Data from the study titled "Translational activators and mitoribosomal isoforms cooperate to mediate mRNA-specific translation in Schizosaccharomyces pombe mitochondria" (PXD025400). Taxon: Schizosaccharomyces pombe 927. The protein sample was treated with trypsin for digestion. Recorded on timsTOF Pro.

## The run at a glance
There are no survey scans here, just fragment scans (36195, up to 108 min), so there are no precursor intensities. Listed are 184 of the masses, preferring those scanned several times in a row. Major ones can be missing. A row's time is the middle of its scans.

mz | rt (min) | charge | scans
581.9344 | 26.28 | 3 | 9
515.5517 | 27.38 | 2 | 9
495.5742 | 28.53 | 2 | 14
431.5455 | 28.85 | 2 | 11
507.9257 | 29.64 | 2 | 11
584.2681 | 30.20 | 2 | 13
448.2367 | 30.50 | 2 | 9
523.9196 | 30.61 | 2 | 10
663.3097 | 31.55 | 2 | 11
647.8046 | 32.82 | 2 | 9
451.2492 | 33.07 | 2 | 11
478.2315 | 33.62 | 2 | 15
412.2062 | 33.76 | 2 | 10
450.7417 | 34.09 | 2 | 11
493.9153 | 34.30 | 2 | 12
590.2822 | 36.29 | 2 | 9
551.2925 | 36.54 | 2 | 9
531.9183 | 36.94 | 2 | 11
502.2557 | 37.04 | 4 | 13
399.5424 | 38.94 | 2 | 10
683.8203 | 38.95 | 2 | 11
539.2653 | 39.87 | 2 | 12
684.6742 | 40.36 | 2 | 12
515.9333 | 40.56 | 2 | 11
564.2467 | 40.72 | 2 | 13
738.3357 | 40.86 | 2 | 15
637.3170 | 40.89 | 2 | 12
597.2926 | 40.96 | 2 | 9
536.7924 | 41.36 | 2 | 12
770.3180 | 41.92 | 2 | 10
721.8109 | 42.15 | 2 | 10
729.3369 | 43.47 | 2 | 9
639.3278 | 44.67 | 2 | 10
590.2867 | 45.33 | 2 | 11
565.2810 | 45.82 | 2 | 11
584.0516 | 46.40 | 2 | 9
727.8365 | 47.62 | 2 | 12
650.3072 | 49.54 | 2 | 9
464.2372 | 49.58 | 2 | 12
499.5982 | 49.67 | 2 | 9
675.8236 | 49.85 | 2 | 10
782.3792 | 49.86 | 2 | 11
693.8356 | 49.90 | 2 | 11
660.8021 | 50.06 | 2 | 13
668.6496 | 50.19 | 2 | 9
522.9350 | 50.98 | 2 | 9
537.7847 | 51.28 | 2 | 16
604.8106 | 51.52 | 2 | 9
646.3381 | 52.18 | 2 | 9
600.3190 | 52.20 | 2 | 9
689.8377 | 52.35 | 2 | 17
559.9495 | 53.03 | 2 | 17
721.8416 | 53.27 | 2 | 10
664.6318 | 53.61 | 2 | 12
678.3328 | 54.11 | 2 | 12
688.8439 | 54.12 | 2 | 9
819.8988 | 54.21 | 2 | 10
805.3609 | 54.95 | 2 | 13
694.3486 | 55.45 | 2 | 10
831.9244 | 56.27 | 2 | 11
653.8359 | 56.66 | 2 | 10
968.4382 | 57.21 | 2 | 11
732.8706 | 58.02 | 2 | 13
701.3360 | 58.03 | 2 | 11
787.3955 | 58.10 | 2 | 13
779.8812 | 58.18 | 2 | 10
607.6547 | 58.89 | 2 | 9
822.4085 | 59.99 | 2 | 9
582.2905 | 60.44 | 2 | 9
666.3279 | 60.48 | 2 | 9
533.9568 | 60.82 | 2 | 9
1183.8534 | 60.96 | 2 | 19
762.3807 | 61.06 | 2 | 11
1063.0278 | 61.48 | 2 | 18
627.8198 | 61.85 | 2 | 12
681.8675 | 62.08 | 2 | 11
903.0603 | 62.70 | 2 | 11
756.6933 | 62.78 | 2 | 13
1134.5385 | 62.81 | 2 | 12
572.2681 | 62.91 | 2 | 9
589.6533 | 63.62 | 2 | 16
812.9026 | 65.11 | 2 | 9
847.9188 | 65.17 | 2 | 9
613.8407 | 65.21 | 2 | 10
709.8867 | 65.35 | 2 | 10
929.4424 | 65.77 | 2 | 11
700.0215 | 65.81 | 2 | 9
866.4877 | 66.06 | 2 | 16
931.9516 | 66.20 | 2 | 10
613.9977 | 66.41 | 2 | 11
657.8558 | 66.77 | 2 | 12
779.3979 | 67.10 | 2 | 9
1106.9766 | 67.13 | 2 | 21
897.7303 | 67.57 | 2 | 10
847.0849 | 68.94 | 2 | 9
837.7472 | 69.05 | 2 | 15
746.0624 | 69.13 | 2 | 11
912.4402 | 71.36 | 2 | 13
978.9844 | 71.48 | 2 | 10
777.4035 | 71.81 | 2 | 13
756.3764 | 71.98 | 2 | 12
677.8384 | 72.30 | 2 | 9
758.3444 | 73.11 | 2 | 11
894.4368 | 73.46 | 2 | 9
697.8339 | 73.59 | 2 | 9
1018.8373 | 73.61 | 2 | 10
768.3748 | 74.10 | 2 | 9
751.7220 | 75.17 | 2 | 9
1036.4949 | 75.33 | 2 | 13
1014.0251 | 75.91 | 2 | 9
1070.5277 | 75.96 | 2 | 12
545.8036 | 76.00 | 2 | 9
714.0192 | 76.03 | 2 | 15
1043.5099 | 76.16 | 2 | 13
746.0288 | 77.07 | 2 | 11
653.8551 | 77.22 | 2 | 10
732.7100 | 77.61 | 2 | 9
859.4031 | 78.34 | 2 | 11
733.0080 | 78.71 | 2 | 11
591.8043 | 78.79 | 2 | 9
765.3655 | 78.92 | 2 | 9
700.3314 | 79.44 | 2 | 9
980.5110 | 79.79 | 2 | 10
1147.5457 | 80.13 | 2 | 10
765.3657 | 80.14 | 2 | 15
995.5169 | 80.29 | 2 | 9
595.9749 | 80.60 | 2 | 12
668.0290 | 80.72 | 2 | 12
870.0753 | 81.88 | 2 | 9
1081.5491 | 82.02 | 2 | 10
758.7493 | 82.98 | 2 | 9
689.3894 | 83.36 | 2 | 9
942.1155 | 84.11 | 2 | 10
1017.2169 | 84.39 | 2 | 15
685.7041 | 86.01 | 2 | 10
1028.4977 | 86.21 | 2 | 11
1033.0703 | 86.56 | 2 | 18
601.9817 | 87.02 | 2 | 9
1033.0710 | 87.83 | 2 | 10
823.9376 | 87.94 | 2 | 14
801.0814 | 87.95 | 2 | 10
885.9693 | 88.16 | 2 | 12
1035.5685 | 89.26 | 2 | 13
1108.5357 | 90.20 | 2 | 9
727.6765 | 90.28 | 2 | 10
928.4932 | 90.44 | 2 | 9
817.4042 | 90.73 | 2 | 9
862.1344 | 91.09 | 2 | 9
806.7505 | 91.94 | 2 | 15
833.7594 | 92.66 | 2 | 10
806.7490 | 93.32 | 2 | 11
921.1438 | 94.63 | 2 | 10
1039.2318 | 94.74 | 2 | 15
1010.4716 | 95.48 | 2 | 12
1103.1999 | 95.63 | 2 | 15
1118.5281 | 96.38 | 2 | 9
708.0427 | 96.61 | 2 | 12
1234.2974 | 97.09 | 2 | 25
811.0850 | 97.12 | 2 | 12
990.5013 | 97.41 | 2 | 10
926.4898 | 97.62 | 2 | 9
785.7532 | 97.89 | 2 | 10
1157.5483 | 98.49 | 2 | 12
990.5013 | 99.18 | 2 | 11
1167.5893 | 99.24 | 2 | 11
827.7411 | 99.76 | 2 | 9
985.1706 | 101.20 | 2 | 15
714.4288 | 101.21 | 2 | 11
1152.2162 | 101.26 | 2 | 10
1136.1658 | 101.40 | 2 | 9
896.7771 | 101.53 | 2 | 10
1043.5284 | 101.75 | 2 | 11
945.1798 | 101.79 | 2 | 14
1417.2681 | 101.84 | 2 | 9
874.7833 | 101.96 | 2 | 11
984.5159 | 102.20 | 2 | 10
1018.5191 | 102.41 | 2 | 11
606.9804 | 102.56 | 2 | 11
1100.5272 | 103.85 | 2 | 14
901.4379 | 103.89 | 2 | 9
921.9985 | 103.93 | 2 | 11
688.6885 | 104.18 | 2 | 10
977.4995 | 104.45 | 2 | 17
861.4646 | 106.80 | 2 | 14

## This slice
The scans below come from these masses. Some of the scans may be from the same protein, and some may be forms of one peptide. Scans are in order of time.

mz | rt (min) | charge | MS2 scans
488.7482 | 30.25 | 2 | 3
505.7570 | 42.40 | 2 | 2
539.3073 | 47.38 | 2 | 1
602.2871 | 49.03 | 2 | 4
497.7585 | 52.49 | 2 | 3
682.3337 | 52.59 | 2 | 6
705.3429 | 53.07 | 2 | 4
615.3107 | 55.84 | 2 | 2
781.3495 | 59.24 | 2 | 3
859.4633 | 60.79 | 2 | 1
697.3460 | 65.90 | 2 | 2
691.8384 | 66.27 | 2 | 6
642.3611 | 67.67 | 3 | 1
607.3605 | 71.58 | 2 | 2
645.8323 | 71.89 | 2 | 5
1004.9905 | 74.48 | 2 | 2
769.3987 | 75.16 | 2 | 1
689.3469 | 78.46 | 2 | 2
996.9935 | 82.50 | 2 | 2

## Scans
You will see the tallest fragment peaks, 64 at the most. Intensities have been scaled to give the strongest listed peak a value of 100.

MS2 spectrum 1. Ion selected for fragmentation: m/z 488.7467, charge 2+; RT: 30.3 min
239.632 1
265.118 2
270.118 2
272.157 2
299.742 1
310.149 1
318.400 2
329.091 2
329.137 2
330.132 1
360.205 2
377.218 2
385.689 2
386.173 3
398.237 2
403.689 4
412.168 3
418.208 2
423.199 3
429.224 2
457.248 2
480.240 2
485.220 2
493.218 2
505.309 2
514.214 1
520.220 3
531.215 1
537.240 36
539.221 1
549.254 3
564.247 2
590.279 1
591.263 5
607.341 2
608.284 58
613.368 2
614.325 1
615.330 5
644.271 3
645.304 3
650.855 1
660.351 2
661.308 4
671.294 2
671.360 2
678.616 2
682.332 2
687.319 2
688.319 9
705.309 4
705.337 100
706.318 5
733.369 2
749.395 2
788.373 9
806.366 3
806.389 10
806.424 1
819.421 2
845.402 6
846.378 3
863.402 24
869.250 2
Fragment assignments: 377.218: y3 | 537.240: y4 | 608.284: y5 | 705.337: y6 | 806.389: y7 | 403.689: y7++ | 863.402: y8 | 272.157: b3 | 520.220: y4-NH3 | 590.279: y5-H2O | 591.263: y5-NH3 | 687.319: y6-H2O | 688.319: y6-NH3 | 788.373: y7-H2O | 845.402: y8-H2O | 846.378: y8-NH3 | 423.199: y8-H2O++ | 480.240: prec-NH3++
Ranking: {"LGTPAC(cam)TTR": 0.99}
Protein: Serine hydroxymethyltransferase, mitochondrial (shm2, Q10104)

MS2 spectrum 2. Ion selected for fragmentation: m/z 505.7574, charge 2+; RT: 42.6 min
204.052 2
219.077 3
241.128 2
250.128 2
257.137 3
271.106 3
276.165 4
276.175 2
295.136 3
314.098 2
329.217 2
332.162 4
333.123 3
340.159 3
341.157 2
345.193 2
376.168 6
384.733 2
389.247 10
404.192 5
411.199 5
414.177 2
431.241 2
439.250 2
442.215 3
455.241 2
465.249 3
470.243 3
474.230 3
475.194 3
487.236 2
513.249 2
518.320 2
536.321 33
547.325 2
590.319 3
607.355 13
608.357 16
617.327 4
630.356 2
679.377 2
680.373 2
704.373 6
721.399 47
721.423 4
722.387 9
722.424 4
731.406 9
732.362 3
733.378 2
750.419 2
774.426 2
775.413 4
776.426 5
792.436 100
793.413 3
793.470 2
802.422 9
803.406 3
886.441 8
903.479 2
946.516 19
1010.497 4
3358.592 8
Fragment assignments: 276.165: y2 | 389.247: y3 | 536.321: y4 | 607.355: y5 | 721.399: y6 | 792.436: y7 | 470.243: y8++ | 219.077: b2 | 475.194: b5 | 590.319: y5-NH3 | 704.373: y6-NH3 | 774.426: y7-H2O | 775.413: y7-NH3 | 340.159: b4-CH4SO | 411.199: b5-CH4SO | 333.123: int(M(ox)AN) | 404.192: int(ANAF)
Ranking: {"AM(ox)ANAFITR": 0.99}
Protein: Serine hydroxymethyltransferase, mitochondrial (shm2, Q10104)

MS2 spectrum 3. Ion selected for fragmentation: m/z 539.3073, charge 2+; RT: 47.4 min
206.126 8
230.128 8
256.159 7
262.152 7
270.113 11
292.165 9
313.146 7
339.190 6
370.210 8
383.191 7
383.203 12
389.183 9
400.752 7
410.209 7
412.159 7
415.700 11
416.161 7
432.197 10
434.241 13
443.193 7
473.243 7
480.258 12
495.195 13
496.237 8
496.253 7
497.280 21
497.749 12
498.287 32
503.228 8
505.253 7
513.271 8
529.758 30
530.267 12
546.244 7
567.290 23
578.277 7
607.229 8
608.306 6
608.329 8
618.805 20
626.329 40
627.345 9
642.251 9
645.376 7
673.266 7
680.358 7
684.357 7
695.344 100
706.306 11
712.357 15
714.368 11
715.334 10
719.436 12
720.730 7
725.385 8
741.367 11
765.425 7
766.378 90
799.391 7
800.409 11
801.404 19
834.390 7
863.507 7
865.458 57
Fragment assignments: 480.258: y4 | 567.290: y5 | 695.344: y7 | 766.378: y8 | 865.458: y9
Ranking: {"VIVAGASAYAR": 0.99}
Protein: Serine hydroxymethyltransferase, mitochondrial (shm2, Q10104)

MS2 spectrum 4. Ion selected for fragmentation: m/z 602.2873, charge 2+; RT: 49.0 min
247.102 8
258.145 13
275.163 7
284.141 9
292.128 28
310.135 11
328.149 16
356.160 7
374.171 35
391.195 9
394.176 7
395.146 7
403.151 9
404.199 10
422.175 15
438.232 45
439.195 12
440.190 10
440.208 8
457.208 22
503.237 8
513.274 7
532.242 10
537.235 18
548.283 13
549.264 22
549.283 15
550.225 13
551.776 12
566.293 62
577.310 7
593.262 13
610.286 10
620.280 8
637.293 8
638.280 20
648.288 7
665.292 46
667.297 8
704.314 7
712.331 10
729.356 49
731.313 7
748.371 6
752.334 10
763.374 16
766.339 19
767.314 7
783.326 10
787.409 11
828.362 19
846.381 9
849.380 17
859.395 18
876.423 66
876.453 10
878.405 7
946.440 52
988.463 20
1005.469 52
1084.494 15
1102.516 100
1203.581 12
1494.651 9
Fragment assignments: 438.232: y3 | 566.293: y4 | 729.356: y5 | 876.423: y6 | 1005.469: y7 | 503.237: y7++ | 1102.516: y8 | 328.149: b3 | 638.280: b5 | 766.339: b6 | 258.145: y2-NH3 | 548.283: y4-H2O | 549.264: y4-NH3 | 712.331: y5-NH3 | 859.395: y6-NH3 | 310.135: b3-H2O | 457.208: b4-H2O | 610.286: a5 | 292.128: int(YQ) | 356.160: int(PEF-H2O) | 374.171: int(PEF) | 439.195: int(FYQ) | 537.235: int(PEFY) | 665.292: int(PEFYQ)
Ranking: {"TPEFYQYQK": 0.99}
Protein: Serine hydroxymethyltransferase, mitochondrial (shm2, Q10104)

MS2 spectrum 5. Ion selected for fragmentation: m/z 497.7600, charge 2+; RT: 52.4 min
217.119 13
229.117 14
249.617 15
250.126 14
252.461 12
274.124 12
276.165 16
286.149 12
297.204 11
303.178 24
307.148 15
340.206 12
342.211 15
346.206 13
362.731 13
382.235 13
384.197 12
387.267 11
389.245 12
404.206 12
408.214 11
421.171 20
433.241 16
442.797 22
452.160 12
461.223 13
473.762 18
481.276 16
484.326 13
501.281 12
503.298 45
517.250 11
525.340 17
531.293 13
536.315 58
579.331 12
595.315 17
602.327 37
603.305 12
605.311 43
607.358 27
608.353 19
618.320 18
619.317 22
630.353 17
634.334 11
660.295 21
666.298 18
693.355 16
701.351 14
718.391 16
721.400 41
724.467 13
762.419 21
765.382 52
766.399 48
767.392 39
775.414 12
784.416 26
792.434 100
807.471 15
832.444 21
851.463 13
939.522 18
Compared with scan 2, this peptide measures about 15.99 Da lighter. Recurring here: scan 2's y2, y3, y4, y5, y6 and y7.
Fragment assignments: 276.165: y2 | 389.245: y3 | 536.315: y4 | 607.358: y5 | 721.400: y6 | 792.434: y7 | 274.124: b3 | 775.414: y7-NH3 | 701.351: b7-H2O | 433.241: int(AFIT)
Ranking: {"AMANAFITR": 0.99}
Protein: Serine hydroxymethyltransferase, mitochondrial (shm2, Q10104)

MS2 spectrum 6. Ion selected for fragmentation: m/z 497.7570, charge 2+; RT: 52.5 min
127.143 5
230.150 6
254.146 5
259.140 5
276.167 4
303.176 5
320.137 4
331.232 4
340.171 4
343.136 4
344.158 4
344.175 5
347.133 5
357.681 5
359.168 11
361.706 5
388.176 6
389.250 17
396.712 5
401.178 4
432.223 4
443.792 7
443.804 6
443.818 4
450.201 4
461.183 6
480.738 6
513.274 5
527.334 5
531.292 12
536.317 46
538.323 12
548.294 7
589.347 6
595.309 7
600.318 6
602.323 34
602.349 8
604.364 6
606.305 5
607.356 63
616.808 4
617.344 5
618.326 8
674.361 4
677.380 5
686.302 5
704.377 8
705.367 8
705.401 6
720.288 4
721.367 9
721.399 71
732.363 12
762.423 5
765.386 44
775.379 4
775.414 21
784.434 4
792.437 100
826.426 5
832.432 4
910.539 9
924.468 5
The same precursor as scan 5 and at about the same time. The peaks in common include scan 5's y2, y3, y4, y5, y6 and y7.
Fragment assignments: 276.167: y2 | 389.250: y3 | 536.317: y4 | 607.356: y5 | 721.399: y6 | 792.437: y7 | 259.140: y2-NH3 | 589.347: y5-H2O | 704.377: y6-NH3 | 775.414: y7-NH3
Ranking: {"AMANAFITR": 0.99}
Protein: Serine hydroxymethyltransferase, mitochondrial (shm2, Q10104)

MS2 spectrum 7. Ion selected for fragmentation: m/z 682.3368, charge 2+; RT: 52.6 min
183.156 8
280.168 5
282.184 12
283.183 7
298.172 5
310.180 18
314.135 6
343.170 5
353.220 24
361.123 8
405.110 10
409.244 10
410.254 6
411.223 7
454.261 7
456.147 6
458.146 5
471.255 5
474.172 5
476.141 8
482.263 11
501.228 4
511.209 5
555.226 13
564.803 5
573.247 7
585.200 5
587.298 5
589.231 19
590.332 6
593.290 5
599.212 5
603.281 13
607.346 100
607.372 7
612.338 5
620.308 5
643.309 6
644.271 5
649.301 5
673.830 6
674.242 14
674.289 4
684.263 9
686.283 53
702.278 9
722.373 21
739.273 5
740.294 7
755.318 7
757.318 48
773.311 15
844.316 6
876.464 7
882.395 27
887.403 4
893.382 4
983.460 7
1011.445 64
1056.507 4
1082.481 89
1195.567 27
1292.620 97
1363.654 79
Fragment assignments: 310.180: y2 | 409.244: y3 | 607.346: y5 | 722.373: y6 | 882.395: y7 | 1011.445: y8 | 1082.481: y9 | 1195.567: y10 | 1292.620: y11 | 282.184: b3 | 353.220: b4 | 482.263: b5 | 757.318: b7 | 1363.654: prec | 314.135: int(DPT) | 405.110: int(EC(cam)D) | 411.223: int(PLAE) | 476.141: int(AEC(cam)D) | 686.283: int(PLAEC(cam)D)
Ranking: {"APLAEC(cam)DPTVYK": 0.99}
Protein: Serine hydroxymethyltransferase, mitochondrial (shm2, Q10104)

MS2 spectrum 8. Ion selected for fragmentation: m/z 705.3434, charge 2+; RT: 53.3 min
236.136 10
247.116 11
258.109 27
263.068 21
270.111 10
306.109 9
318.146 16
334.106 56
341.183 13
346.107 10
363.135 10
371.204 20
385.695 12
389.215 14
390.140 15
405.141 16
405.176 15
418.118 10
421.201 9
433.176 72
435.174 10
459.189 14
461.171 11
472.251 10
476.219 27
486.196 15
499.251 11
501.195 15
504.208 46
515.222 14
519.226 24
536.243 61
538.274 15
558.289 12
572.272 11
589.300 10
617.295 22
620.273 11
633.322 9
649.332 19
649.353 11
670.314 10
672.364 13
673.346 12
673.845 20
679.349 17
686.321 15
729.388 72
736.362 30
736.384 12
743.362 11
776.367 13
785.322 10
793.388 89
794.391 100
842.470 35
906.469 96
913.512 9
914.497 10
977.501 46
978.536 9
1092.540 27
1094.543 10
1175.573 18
Fragment assignments: 389.215: y3 | 536.243: y4 | 649.332: y5 | 736.362: y6 | 793.388: y7 | 906.469: y8 | 977.501: y9 | 1092.540: y10 | 318.146: b3 | 433.176: b4 | 504.208: b5 | 617.295: b6 | 371.204: y3-H2O | 472.251: y4-CH4SO | 519.226: y4-NH3 | 672.364: y6-CH4SO | 729.388: y7-CH4SO | 776.367: y7-NH3 | 842.470: y8-CH4SO | 913.512: y9-CH4SO | 1175.573: y11-CH4SO | 486.196: b5-H2O | 405.176: a4 | 476.219: a5 | 589.300: a6 | 673.346: prec-CH4SO++ | 263.068: int(M(ox)D) | 334.106: int(M(ox)DA) | 390.140: int(M(ox)QN) | 673.845: prec-CH4SO++ isotope
Ranking: {"AVM(ox)DALGSIM(ox)QNK": 0.99}
Protein: Serine hydroxymethyltransferase, mitochondrial (shm2, Q10104)

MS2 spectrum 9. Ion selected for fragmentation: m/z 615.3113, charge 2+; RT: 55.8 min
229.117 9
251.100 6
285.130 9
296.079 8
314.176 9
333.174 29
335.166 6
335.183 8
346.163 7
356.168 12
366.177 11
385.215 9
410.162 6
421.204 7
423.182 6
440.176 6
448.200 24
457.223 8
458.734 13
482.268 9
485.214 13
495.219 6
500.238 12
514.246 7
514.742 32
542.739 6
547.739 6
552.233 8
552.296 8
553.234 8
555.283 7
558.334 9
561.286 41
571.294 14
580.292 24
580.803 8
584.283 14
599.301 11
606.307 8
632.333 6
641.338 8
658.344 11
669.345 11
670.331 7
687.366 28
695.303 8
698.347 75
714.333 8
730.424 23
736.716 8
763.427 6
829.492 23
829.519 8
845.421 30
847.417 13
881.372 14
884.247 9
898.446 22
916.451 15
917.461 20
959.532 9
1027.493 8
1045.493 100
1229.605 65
Fragment assignments: 333.174: y3 | 448.200: y4 | 561.286: y5 | 698.347: y6 | 845.421: y7 | 916.451: y8 | 458.734: y8++ | 1045.493: y9 | 314.176: b3 | 385.215: b4 | 669.345: b6 | 335.166: b6++ | 898.446: y8-H2O | 1027.493: y9-H2O | 514.246: y9-H2O++ | 514.742: y9-NH3++ | 641.338: a6 | 606.307: prec-H2O++ | 229.117: int(LD) | 366.177: int(HLD) | 485.214: int(EAFH)
Ranking: {"ALEAFHLDGEK": 0.99}
Protein: Serine hydroxymethyltransferase, mitochondrial (shm2, Q10104)

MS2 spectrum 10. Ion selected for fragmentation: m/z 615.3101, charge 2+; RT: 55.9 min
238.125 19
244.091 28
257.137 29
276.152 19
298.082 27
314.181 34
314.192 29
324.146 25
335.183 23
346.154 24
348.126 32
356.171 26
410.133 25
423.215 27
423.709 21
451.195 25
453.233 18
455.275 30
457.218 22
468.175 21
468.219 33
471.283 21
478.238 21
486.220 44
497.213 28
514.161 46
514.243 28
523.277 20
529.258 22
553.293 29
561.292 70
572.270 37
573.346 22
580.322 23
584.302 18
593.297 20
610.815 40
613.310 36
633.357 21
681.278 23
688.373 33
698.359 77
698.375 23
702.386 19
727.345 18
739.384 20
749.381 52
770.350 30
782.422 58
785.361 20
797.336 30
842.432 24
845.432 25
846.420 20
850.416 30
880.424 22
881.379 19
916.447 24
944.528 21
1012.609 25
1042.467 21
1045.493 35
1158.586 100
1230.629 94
Same precursor as scan 9 and at about the same time. Shared peaks include scan 9's y5, y6, y7, y8 and y9.
Fragment assignments: 276.152: y2 | 561.292: y5 | 698.359: y6 | 845.432: y7 | 423.215: y7++ | 916.447: y8 | 1045.493: y9 | 1158.586: y10 | 782.422: b7 | 514.243: y9-H2O++
Ranking: {"ALEAFHLDGEK": 0.99}
Protein: Serine hydroxymethyltransferase, mitochondrial (shm2, Q10104)

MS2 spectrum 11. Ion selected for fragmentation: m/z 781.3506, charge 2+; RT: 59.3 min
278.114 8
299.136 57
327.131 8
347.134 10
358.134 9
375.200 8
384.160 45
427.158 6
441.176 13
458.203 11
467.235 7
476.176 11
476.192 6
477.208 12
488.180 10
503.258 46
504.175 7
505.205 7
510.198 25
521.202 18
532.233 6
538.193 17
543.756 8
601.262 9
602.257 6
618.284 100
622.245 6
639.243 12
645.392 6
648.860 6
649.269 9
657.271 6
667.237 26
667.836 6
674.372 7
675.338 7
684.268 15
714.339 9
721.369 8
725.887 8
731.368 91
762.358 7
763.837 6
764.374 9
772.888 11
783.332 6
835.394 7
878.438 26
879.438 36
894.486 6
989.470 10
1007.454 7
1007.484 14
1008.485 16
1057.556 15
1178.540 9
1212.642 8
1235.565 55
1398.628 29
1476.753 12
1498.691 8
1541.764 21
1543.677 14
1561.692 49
Fragment assignments: 375.200: y3 | 503.258: y4 | 618.284: y5 | 731.368: y6 | 878.438: y7 | 1007.484: y8 | 1178.540: y10 | 1235.565: y11 | 1398.628: y12 | 327.131: b2 | 384.160: b3 | 441.176: b4 | 684.268: b6 | 601.262: y5-NH3 | 714.339: y6-NH3 | 989.470: y8-H2O | 538.193: b5-NH3 | 667.237: b6-NH3 | 299.136: a2 | 1561.692: prec | 278.114: int(YGG) | 358.134: int(GGNE) | 1008.485: y8 isotope
Ranking: {"YYGGNEFIDQAER": 0.99}
Protein: Serine hydroxymethyltransferase, mitochondrial (shm2, Q10104)

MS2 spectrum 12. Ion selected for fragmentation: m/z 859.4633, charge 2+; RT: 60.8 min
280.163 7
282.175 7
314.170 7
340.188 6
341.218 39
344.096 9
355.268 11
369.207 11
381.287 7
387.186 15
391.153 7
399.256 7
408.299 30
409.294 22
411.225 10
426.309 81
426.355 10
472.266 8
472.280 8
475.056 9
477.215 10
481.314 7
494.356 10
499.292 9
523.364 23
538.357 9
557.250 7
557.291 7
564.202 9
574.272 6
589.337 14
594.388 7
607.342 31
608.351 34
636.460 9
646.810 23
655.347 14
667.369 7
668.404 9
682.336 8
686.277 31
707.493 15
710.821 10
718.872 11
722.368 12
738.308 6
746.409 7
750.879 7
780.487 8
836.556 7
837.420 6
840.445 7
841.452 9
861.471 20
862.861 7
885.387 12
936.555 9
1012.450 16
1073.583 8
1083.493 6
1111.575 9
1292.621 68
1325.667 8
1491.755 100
Relative to scan 7, the neutral mass is about 354.25 Da heavier. The peaks in common include that scan's y5, y6 and y11. Shifted by that mass: scan 7's b7 to 1111.575 (b10 here).
Fragment assignments: 607.342: y5 | 722.368: y6 | 1292.621: y11 | 646.810: y11++ | 682.336: y12++ | 1491.755: y13 | 355.268: b3 | 426.309: b4 | 523.364: b5 | 707.493: b7 | 1111.575: b10 | 655.347: b12++ | 589.337: y5-H2O | 408.299: b4-H2O | 314.170: int(LAE) | 411.225: int(PLAE)
Ranking: {"LLKAPLAEC(cam)DPTVYK": 0.99}
Protein: Serine hydroxymethyltransferase, mitochondrial (shm2, Q10104)

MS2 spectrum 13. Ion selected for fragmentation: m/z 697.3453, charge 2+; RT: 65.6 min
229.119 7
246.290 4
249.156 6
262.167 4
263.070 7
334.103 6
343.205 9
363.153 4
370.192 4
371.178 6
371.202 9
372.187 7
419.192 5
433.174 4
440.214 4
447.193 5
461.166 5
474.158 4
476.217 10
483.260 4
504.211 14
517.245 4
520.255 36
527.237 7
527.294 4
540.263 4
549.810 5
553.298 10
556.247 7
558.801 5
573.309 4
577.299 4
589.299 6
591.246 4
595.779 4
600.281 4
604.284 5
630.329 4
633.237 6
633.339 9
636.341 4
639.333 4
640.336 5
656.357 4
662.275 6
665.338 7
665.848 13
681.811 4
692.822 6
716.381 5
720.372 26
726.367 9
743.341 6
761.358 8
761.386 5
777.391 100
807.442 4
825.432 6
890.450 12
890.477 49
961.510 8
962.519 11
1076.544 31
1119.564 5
Compared with scan 8, the neutral mass is about 16.00 Da lighter. The peaks in common include that scan's b4 and b5. Moved by the same mass: scan 8's y4 to 520.255, y5 to 633.339, y6 to 720.372, y7 to 777.391, y8 to 890.477.
Fragment assignments: 520.255: y4 | 633.339: y5 | 720.372: y6 | 777.391: y7 | 890.477: y8 | 961.510: y9 | 1076.544: y10 | 433.174: b4 | 504.211: b5 | 761.358: b8 | 371.202: y3-H2O | 372.187: y3-NH3 | 440.214: b5-CH4SO | 553.298: b6-CH4SO | 743.341: b8-H2O | 476.217: a5 | 263.070: int(M(ox)D) | 447.193: int(M(ox)DAL)
Ranking: {"AVM(ox)DALGSIMQNK": 0.99}
Protein: Serine hydroxymethyltransferase, mitochondrial (shm2, Q10104)

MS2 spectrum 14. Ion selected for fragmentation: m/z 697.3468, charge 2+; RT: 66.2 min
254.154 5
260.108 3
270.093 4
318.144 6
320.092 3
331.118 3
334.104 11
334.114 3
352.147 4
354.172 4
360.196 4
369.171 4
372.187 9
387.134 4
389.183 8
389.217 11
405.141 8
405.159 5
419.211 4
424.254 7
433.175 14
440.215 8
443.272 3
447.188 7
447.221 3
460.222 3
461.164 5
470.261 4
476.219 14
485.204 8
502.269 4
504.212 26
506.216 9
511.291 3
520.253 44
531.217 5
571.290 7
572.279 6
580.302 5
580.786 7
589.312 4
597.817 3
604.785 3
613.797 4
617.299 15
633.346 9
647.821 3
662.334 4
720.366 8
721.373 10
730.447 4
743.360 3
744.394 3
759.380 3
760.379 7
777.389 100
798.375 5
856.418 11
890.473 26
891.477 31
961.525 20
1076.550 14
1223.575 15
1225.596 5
The same precursor as scan 13. Shared peaks include scan 13's b5, y4, y5, y6, y7, y8, y9 and y10.
Fragment assignments: 389.217: y3 | 520.253: y4 | 633.346: y5 | 720.366: y6 | 777.389: y7 | 890.473: y8 | 961.525: y9 | 1076.550: y10 | 1223.575: y11 | 318.144: b3 | 433.175: b4 | 504.212: b5 | 617.299: b6 | 372.187: y3-NH3 | 759.380: y7-H2O | 760.379: y7-NH3 | 440.215: b5-CH4SO | 856.418: b9-H2O | 476.219: a5 | 260.108: int(MQ) | 334.104: int(M(ox)DA) | 389.183: int(GSIM) | 447.188: int(M(ox)DAL) | 460.222: int(SIMQ)
Ranking: {"AVM(ox)DALGSIMQNK": 0.99}
Protein: Serine hydroxymethyltransferase, mitochondrial (shm2, Q10104)

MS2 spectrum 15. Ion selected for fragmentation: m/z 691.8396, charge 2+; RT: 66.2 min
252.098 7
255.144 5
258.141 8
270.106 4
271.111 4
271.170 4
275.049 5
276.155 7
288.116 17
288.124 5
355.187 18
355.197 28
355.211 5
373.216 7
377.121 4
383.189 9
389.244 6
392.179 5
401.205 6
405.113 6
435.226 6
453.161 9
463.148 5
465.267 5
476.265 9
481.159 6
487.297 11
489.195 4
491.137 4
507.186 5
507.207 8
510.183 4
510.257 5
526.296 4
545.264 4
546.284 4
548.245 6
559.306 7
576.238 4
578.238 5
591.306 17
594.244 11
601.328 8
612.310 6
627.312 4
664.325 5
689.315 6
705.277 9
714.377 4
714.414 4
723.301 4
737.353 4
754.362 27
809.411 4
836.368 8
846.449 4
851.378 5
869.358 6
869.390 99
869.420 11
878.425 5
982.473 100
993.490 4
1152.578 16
Fragment assignments: 276.155: y2 | 389.244: y3 | 476.265: y4 | 591.306: y5 | 754.362: y6 | 869.390: y7 | 982.473: y8 | 1152.578: y10 | 627.312: y11++ | 288.116: b3 | 401.205: b4 | 258.141: y2-H2O | 851.378: y7-H2O | 270.106: b3-H2O | 383.189: b4-H2O | 392.179: int(IDY) | 481.159: int(DYDS) | 507.207: int(IDYD)
Ranking: {"ETGIIDYDSLEK": 0.99}
Protein: Serine hydroxymethyltransferase, mitochondrial (shm2, Q10104)

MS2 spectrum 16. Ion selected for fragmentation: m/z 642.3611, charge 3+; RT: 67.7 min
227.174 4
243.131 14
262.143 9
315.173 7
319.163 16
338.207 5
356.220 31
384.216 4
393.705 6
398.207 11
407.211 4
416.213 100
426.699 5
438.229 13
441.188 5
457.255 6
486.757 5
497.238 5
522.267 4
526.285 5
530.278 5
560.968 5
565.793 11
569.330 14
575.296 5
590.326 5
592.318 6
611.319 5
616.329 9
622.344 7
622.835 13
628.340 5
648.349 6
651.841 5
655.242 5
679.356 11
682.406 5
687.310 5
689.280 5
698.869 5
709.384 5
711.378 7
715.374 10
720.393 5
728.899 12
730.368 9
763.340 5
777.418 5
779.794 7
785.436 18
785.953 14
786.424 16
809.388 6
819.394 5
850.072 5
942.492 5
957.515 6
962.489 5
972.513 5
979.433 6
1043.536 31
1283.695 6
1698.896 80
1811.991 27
Fragment assignments: 262.143: y2 | 319.163: y3 | 416.213: y4 | 616.329: y6 | 730.368: y7 | 972.513: y9 | 486.757: y9++ | 1043.536: y10 | 522.267: y10++ | 565.793: y11++ | 622.344: y12++ | 679.356: y13++ | 728.899: y14++ | 785.436: y15++ | 1698.896: y16 | 1811.991: y17 | 227.174: b2 | 356.220: b3 | 682.406: b6 | 398.207: y4-H2O | 338.207: b3-H2O
Ranking: {"ILELVNISANKNTVPGDK": 0.99}
Protein: Serine hydroxymethyltransferase, mitochondrial (shm2, Q10104)

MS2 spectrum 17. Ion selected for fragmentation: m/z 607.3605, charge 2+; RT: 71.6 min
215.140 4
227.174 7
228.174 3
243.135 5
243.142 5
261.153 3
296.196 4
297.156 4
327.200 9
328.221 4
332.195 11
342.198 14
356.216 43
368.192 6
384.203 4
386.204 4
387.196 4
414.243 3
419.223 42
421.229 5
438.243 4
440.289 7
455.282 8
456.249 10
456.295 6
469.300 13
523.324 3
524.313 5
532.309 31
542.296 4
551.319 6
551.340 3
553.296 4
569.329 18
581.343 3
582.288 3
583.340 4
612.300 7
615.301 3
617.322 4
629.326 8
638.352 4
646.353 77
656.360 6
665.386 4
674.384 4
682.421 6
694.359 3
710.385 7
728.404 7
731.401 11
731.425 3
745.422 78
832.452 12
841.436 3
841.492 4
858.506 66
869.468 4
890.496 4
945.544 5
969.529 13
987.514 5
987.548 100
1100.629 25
Against scan 16, the neutral mass is about 711.36 Da lighter. The peaks in common include that scan's b2, b3 and b6. Moved by the same mass: scan 16's y9 to 261.153 (y2 here), y16 to 987.548 (y9 here), y17 to 1100.629 (y10 here).
Fragment assignments: 261.153: y2 | 332.195: y3 | 419.223: y4 | 532.309: y5 | 646.353: y6 | 745.422: y7 | 858.506: y8 | 987.548: y9 | 1100.629: y10 | 227.174: b2 | 356.216: b3 | 469.300: b4 | 682.421: b6 | 629.326: y6-NH3 | 728.404: y7-NH3 | 841.492: y8-NH3 | 969.529: y9-H2O | 542.296: y10-NH3++ | 665.386: b6-NH3 | 328.221: a3 | 215.140: int(LE-CO) | 243.135: int(LE) | 386.204: int(NISA) | 440.289: int(LVNI)
Ranking: {"ILELVNISANK": 0.99}
Protein: Serine hydroxymethyltransferase, mitochondrial (shm2, Q10104)

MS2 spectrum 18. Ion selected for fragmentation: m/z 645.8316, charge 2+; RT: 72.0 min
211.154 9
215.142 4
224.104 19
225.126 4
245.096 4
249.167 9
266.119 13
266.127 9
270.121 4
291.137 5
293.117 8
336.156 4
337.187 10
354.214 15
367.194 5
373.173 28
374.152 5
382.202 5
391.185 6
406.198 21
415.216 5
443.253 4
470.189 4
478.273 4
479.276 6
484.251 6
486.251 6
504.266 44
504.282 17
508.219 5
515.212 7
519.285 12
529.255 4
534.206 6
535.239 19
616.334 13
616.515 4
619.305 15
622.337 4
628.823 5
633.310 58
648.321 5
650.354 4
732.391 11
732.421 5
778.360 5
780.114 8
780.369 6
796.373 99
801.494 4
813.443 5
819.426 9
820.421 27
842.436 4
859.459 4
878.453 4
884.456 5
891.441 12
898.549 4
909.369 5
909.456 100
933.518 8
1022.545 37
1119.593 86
Fragment assignments: 391.185: y3 | 504.266: y4 | 633.310: y5 | 796.373: y6 | 909.456: y7 | 1022.545: y8 | 1119.593: y9 | 373.173: y3-H2O | 374.152: y3-NH3 | 486.251: y4-H2O | 778.360: y6-H2O | 891.441: y7-H2O | 406.198: int(LYE) | 519.285: int(ILYE) | 535.239: int(YELE) | 616.334: int(PILYE)
Ranking: {"GNPILYELEDK": 0.99}
Protein: Serine hydroxymethyltransferase, mitochondrial (shm2, Q10104)
Probable second peptide in the scan: ENLISLDSEIR, charge 2, m/z 644.84; its peaks: 504.282: y4 | 619.305: y5 | 732.391: y6 | 819.426: y7

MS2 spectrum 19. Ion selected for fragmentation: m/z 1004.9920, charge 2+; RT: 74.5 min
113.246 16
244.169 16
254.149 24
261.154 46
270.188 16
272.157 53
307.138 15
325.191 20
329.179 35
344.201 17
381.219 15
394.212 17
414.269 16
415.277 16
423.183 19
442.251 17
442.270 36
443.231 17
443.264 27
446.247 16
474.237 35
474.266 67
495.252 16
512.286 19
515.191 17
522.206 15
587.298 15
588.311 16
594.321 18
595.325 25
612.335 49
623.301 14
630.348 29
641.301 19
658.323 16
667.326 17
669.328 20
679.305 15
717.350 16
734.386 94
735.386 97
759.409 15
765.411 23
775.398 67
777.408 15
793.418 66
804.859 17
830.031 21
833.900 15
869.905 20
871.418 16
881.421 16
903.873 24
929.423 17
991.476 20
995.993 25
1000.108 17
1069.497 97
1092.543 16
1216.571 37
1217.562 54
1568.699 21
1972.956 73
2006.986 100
Fragment assignments: 261.154: y2 | 474.266: y4 | 734.386: y6 | 881.421: y7 | 1069.497: y9 | 1216.571: y10 | 833.900: y14++ | 272.157: b3 | 442.270: b5 | 630.348: b7 | 793.418: b8 | 717.350: y6-NH3 | 254.149: b3-H2O | 325.191: b4-H2O | 612.335: b7-H2O | 775.398: b8-H2O | 244.169: a3 | 414.269: a5 | 995.993: prec-H2O++ | 474.237: int(PYNV) | 522.206: int(M(ox)PYN)
Ranking: {"AISAVSTYFSTM(ox)PYNVNK": 0.99}
Protein: Serine hydroxymethyltransferase, mitochondrial (shm2, Q10104)

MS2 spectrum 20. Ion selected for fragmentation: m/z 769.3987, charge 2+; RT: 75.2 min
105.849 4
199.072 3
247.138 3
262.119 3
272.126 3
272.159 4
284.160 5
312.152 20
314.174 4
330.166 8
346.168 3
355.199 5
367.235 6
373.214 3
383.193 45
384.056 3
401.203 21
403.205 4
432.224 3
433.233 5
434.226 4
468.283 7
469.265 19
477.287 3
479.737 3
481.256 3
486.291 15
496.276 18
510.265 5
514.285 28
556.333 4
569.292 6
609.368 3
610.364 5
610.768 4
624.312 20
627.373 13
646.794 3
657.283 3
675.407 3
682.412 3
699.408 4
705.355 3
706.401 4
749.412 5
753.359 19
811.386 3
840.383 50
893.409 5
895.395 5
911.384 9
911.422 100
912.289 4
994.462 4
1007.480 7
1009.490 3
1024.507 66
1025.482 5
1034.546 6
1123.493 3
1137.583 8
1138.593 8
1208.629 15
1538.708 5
Fragment assignments: 510.265: y4 | 624.312: y5 | 753.359: y6 | 840.383: y7 | 911.422: y8 | 1024.507: y9 | 1137.583: y10 | 569.292: y10++ | 1208.629: y11 | 330.166: b3 | 401.203: b4 | 514.285: b5 | 627.373: b6 | 346.168: y3-NH3 | 893.409: y8-H2O | 1007.480: y9-NH3 | 199.072: b2-H2O | 312.152: b3-H2O | 383.193: b4-H2O | 496.276: b5-H2O | 609.368: b6-H2O | 486.291: a5 | 262.119: int(NF) | 272.159: int(SIA) | 1138.593: y10 isotope
Ranking: {"ESIALIASENFTSR": 0.99}
Protein: Serine hydroxymethyltransferase, mitochondrial (shm2, Q10104)

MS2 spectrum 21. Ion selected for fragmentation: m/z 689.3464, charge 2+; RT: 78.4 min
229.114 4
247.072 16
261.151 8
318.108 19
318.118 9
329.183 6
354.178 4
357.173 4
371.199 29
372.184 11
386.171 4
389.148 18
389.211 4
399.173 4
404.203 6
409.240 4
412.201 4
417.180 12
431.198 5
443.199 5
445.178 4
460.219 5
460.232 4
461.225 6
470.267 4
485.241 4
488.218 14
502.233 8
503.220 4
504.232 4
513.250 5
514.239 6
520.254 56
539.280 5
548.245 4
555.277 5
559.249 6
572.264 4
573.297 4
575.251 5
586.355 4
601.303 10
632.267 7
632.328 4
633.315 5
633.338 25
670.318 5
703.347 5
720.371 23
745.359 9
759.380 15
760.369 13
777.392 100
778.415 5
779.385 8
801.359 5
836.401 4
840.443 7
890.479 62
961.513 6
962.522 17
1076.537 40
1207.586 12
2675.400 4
Compared with scan 13, this peptide measures about 16.00 Da lighter. Shared peaks include that scan's y4, y5, y6, y7, y8, y9 and y10. Moved by the same mass: scan 13's b4 to 417.180, b5 to 488.218, b8 to 745.359.
Fragment assignments: 261.151: y2 | 389.211: y3 | 520.254: y4 | 633.338: y5 | 720.371: y6 | 777.392: y7 | 890.479: y8 | 961.513: y9 | 1076.537: y10 | 1207.586: y11 | 417.180: b4 | 488.218: b5 | 601.303: b6 | 745.359: b8 | 372.184: y3-NH3 | 503.220: y4-NH3 | 703.347: y6-NH3 | 759.380: y7-H2O | 760.369: y7-NH3 | 399.173: b4-H2O | 460.219: a5 | 247.072: int(MD) | 329.183: int(ALGS) | 431.198: int(MDAL)
Ranking: {"AVMDALGSIMQNK": 0.99}
Protein: Serine hydroxymethyltransferase, mitochondrial (shm2, Q10104)

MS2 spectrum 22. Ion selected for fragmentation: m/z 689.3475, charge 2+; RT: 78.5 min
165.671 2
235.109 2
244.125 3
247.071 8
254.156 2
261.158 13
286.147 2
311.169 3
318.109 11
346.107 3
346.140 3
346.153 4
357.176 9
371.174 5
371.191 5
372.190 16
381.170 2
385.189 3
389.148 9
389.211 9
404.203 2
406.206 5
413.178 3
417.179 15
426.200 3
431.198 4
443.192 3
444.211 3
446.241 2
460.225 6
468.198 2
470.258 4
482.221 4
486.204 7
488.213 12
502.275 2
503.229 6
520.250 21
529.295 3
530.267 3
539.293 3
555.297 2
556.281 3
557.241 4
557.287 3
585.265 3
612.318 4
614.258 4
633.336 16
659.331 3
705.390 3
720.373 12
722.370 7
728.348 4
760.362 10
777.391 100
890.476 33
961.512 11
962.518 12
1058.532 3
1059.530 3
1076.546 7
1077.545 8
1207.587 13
The same precursor as scan 21 and at about the same time. The peaks in common include scan 21's y4, y5, y6, y7, y8, y9, y10 and y11.
Fragment assignments: 261.158: y2 | 389.211: y3 | 520.250: y4 | 633.336: y5 | 720.373: y6 | 777.391: y7 | 890.476: y8 | 961.512: y9 | 1076.546: y10 | 1207.587: y11 | 417.179: b4 | 488.213: b5 | 244.125: y2-NH3 | 372.190: y3-NH3 | 503.229: y4-NH3 | 760.362: y7-NH3 | 1058.532: y10-H2O | 1059.530: y10-NH3 | 530.267: y10-NH3++ | 460.225: a5 | 318.109: int(MDA) | 346.140: int(VMD) | 357.176: int(DALG) | 431.198: int(MDAL) | 962.518: y9 isotope | 1077.545: y10 isotope
Ranking: {"AVMDALGSIMQNK": 0.99}
Protein: Serine hydroxymethyltransferase, mitochondrial (shm2, Q10104)

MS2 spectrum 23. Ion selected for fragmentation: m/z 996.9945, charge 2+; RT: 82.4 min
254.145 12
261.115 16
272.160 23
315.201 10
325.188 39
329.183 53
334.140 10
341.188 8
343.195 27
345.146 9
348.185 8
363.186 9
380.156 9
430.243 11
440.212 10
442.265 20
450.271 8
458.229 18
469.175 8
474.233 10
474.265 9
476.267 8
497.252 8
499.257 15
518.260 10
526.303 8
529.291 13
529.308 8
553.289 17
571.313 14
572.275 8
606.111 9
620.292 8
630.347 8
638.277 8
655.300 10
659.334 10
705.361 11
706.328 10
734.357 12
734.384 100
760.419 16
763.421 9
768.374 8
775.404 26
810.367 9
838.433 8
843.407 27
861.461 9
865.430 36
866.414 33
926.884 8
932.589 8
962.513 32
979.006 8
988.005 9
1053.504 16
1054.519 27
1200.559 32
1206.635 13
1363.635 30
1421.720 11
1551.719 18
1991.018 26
Against scan 19, this peptide measures about 15.99 Da lighter. The peaks in common include scan 19's b3, b5, b7, y4 and y6. Moved by the same mass: that scan's y7 to 865.430, y9 to 1053.504, y10 to 1200.559.
Fragment assignments: 474.265: y4 | 734.384: y6 | 865.430: y7 | 1053.504: y9 | 1200.559: y10 | 1363.635: y11 | 1551.719: y13 | 272.160: b3 | 343.195: b4 | 442.265: b5 | 529.291: b6 | 630.347: b7 | 620.292: y5-NH3 | 518.260: y9-H2O++ | 325.188: b4-H2O | 775.404: b8-H2O | 315.201: a4 | 474.233: int(PYNV)
Ranking: {"AISAVSTYFSTMPYNVNK": 0.99}
Protein: Serine hydroxymethyltransferase, mitochondrial (shm2, Q10104)
Probable second peptide in the scan: ANGLTISQGWTTANVLESK, charge 2, m/z 995.52; its peaks: 363.186: y3 | 760.419: y7 | 861.461: y8 | 962.513: y9

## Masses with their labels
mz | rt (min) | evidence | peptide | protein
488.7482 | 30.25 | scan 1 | LGTPAC(cam)TTR | shm2
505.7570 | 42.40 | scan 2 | AM(ox)ANAFITR | shm2
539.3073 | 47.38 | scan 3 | VIVAGASAYAR | shm2
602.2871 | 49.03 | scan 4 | TPEFYQYQK | shm2
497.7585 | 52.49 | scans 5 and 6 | AMANAFITR | shm2
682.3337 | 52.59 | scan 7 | APLAEC(cam)DPTVYK | shm2
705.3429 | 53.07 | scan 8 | AVM(ox)DALGSIM(ox)QNK | shm2
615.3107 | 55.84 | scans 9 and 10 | ALEAFHLDGEK | shm2
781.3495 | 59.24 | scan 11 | YYGGNEFIDQAER | shm2
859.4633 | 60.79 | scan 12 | LLKAPLAEC(cam)DPTVYK | shm2
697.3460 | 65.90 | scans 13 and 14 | AVM(ox)DALGSIMQNK | shm2
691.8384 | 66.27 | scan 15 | ETGIIDYDSLEK | shm2
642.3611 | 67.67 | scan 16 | ILELVNISANKNTVPGDK | shm2
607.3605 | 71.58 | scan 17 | ILELVNISANK | shm2
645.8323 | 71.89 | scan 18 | GNPILYELEDK | shm2
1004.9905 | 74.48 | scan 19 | AISAVSTYFSTM(ox)PYNVNK | shm2
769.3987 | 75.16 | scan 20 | ESIALIASENFTSR | shm2
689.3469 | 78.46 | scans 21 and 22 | AVMDALGSIMQNK | shm2
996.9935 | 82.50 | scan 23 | AISAVSTYFSTMPYNVNK | shm2

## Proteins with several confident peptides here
- Scans 1, 2, 3, 4, 5, 6, 7, 8, 9, 10, 11, 12, 13, 14, 15, 16, 17, 18, 19, 20, 21, 22 and 23: 15 peptides of Serine hydroxymethyltransferase, mitochondrial (shm2, Q10104). These scans cover residues 29-43, 54-80, 90-102, 108-118, 167-196, 205-215, 288-298, 328-336, 344-352, 383-400 and 410-418 of its 488 residues.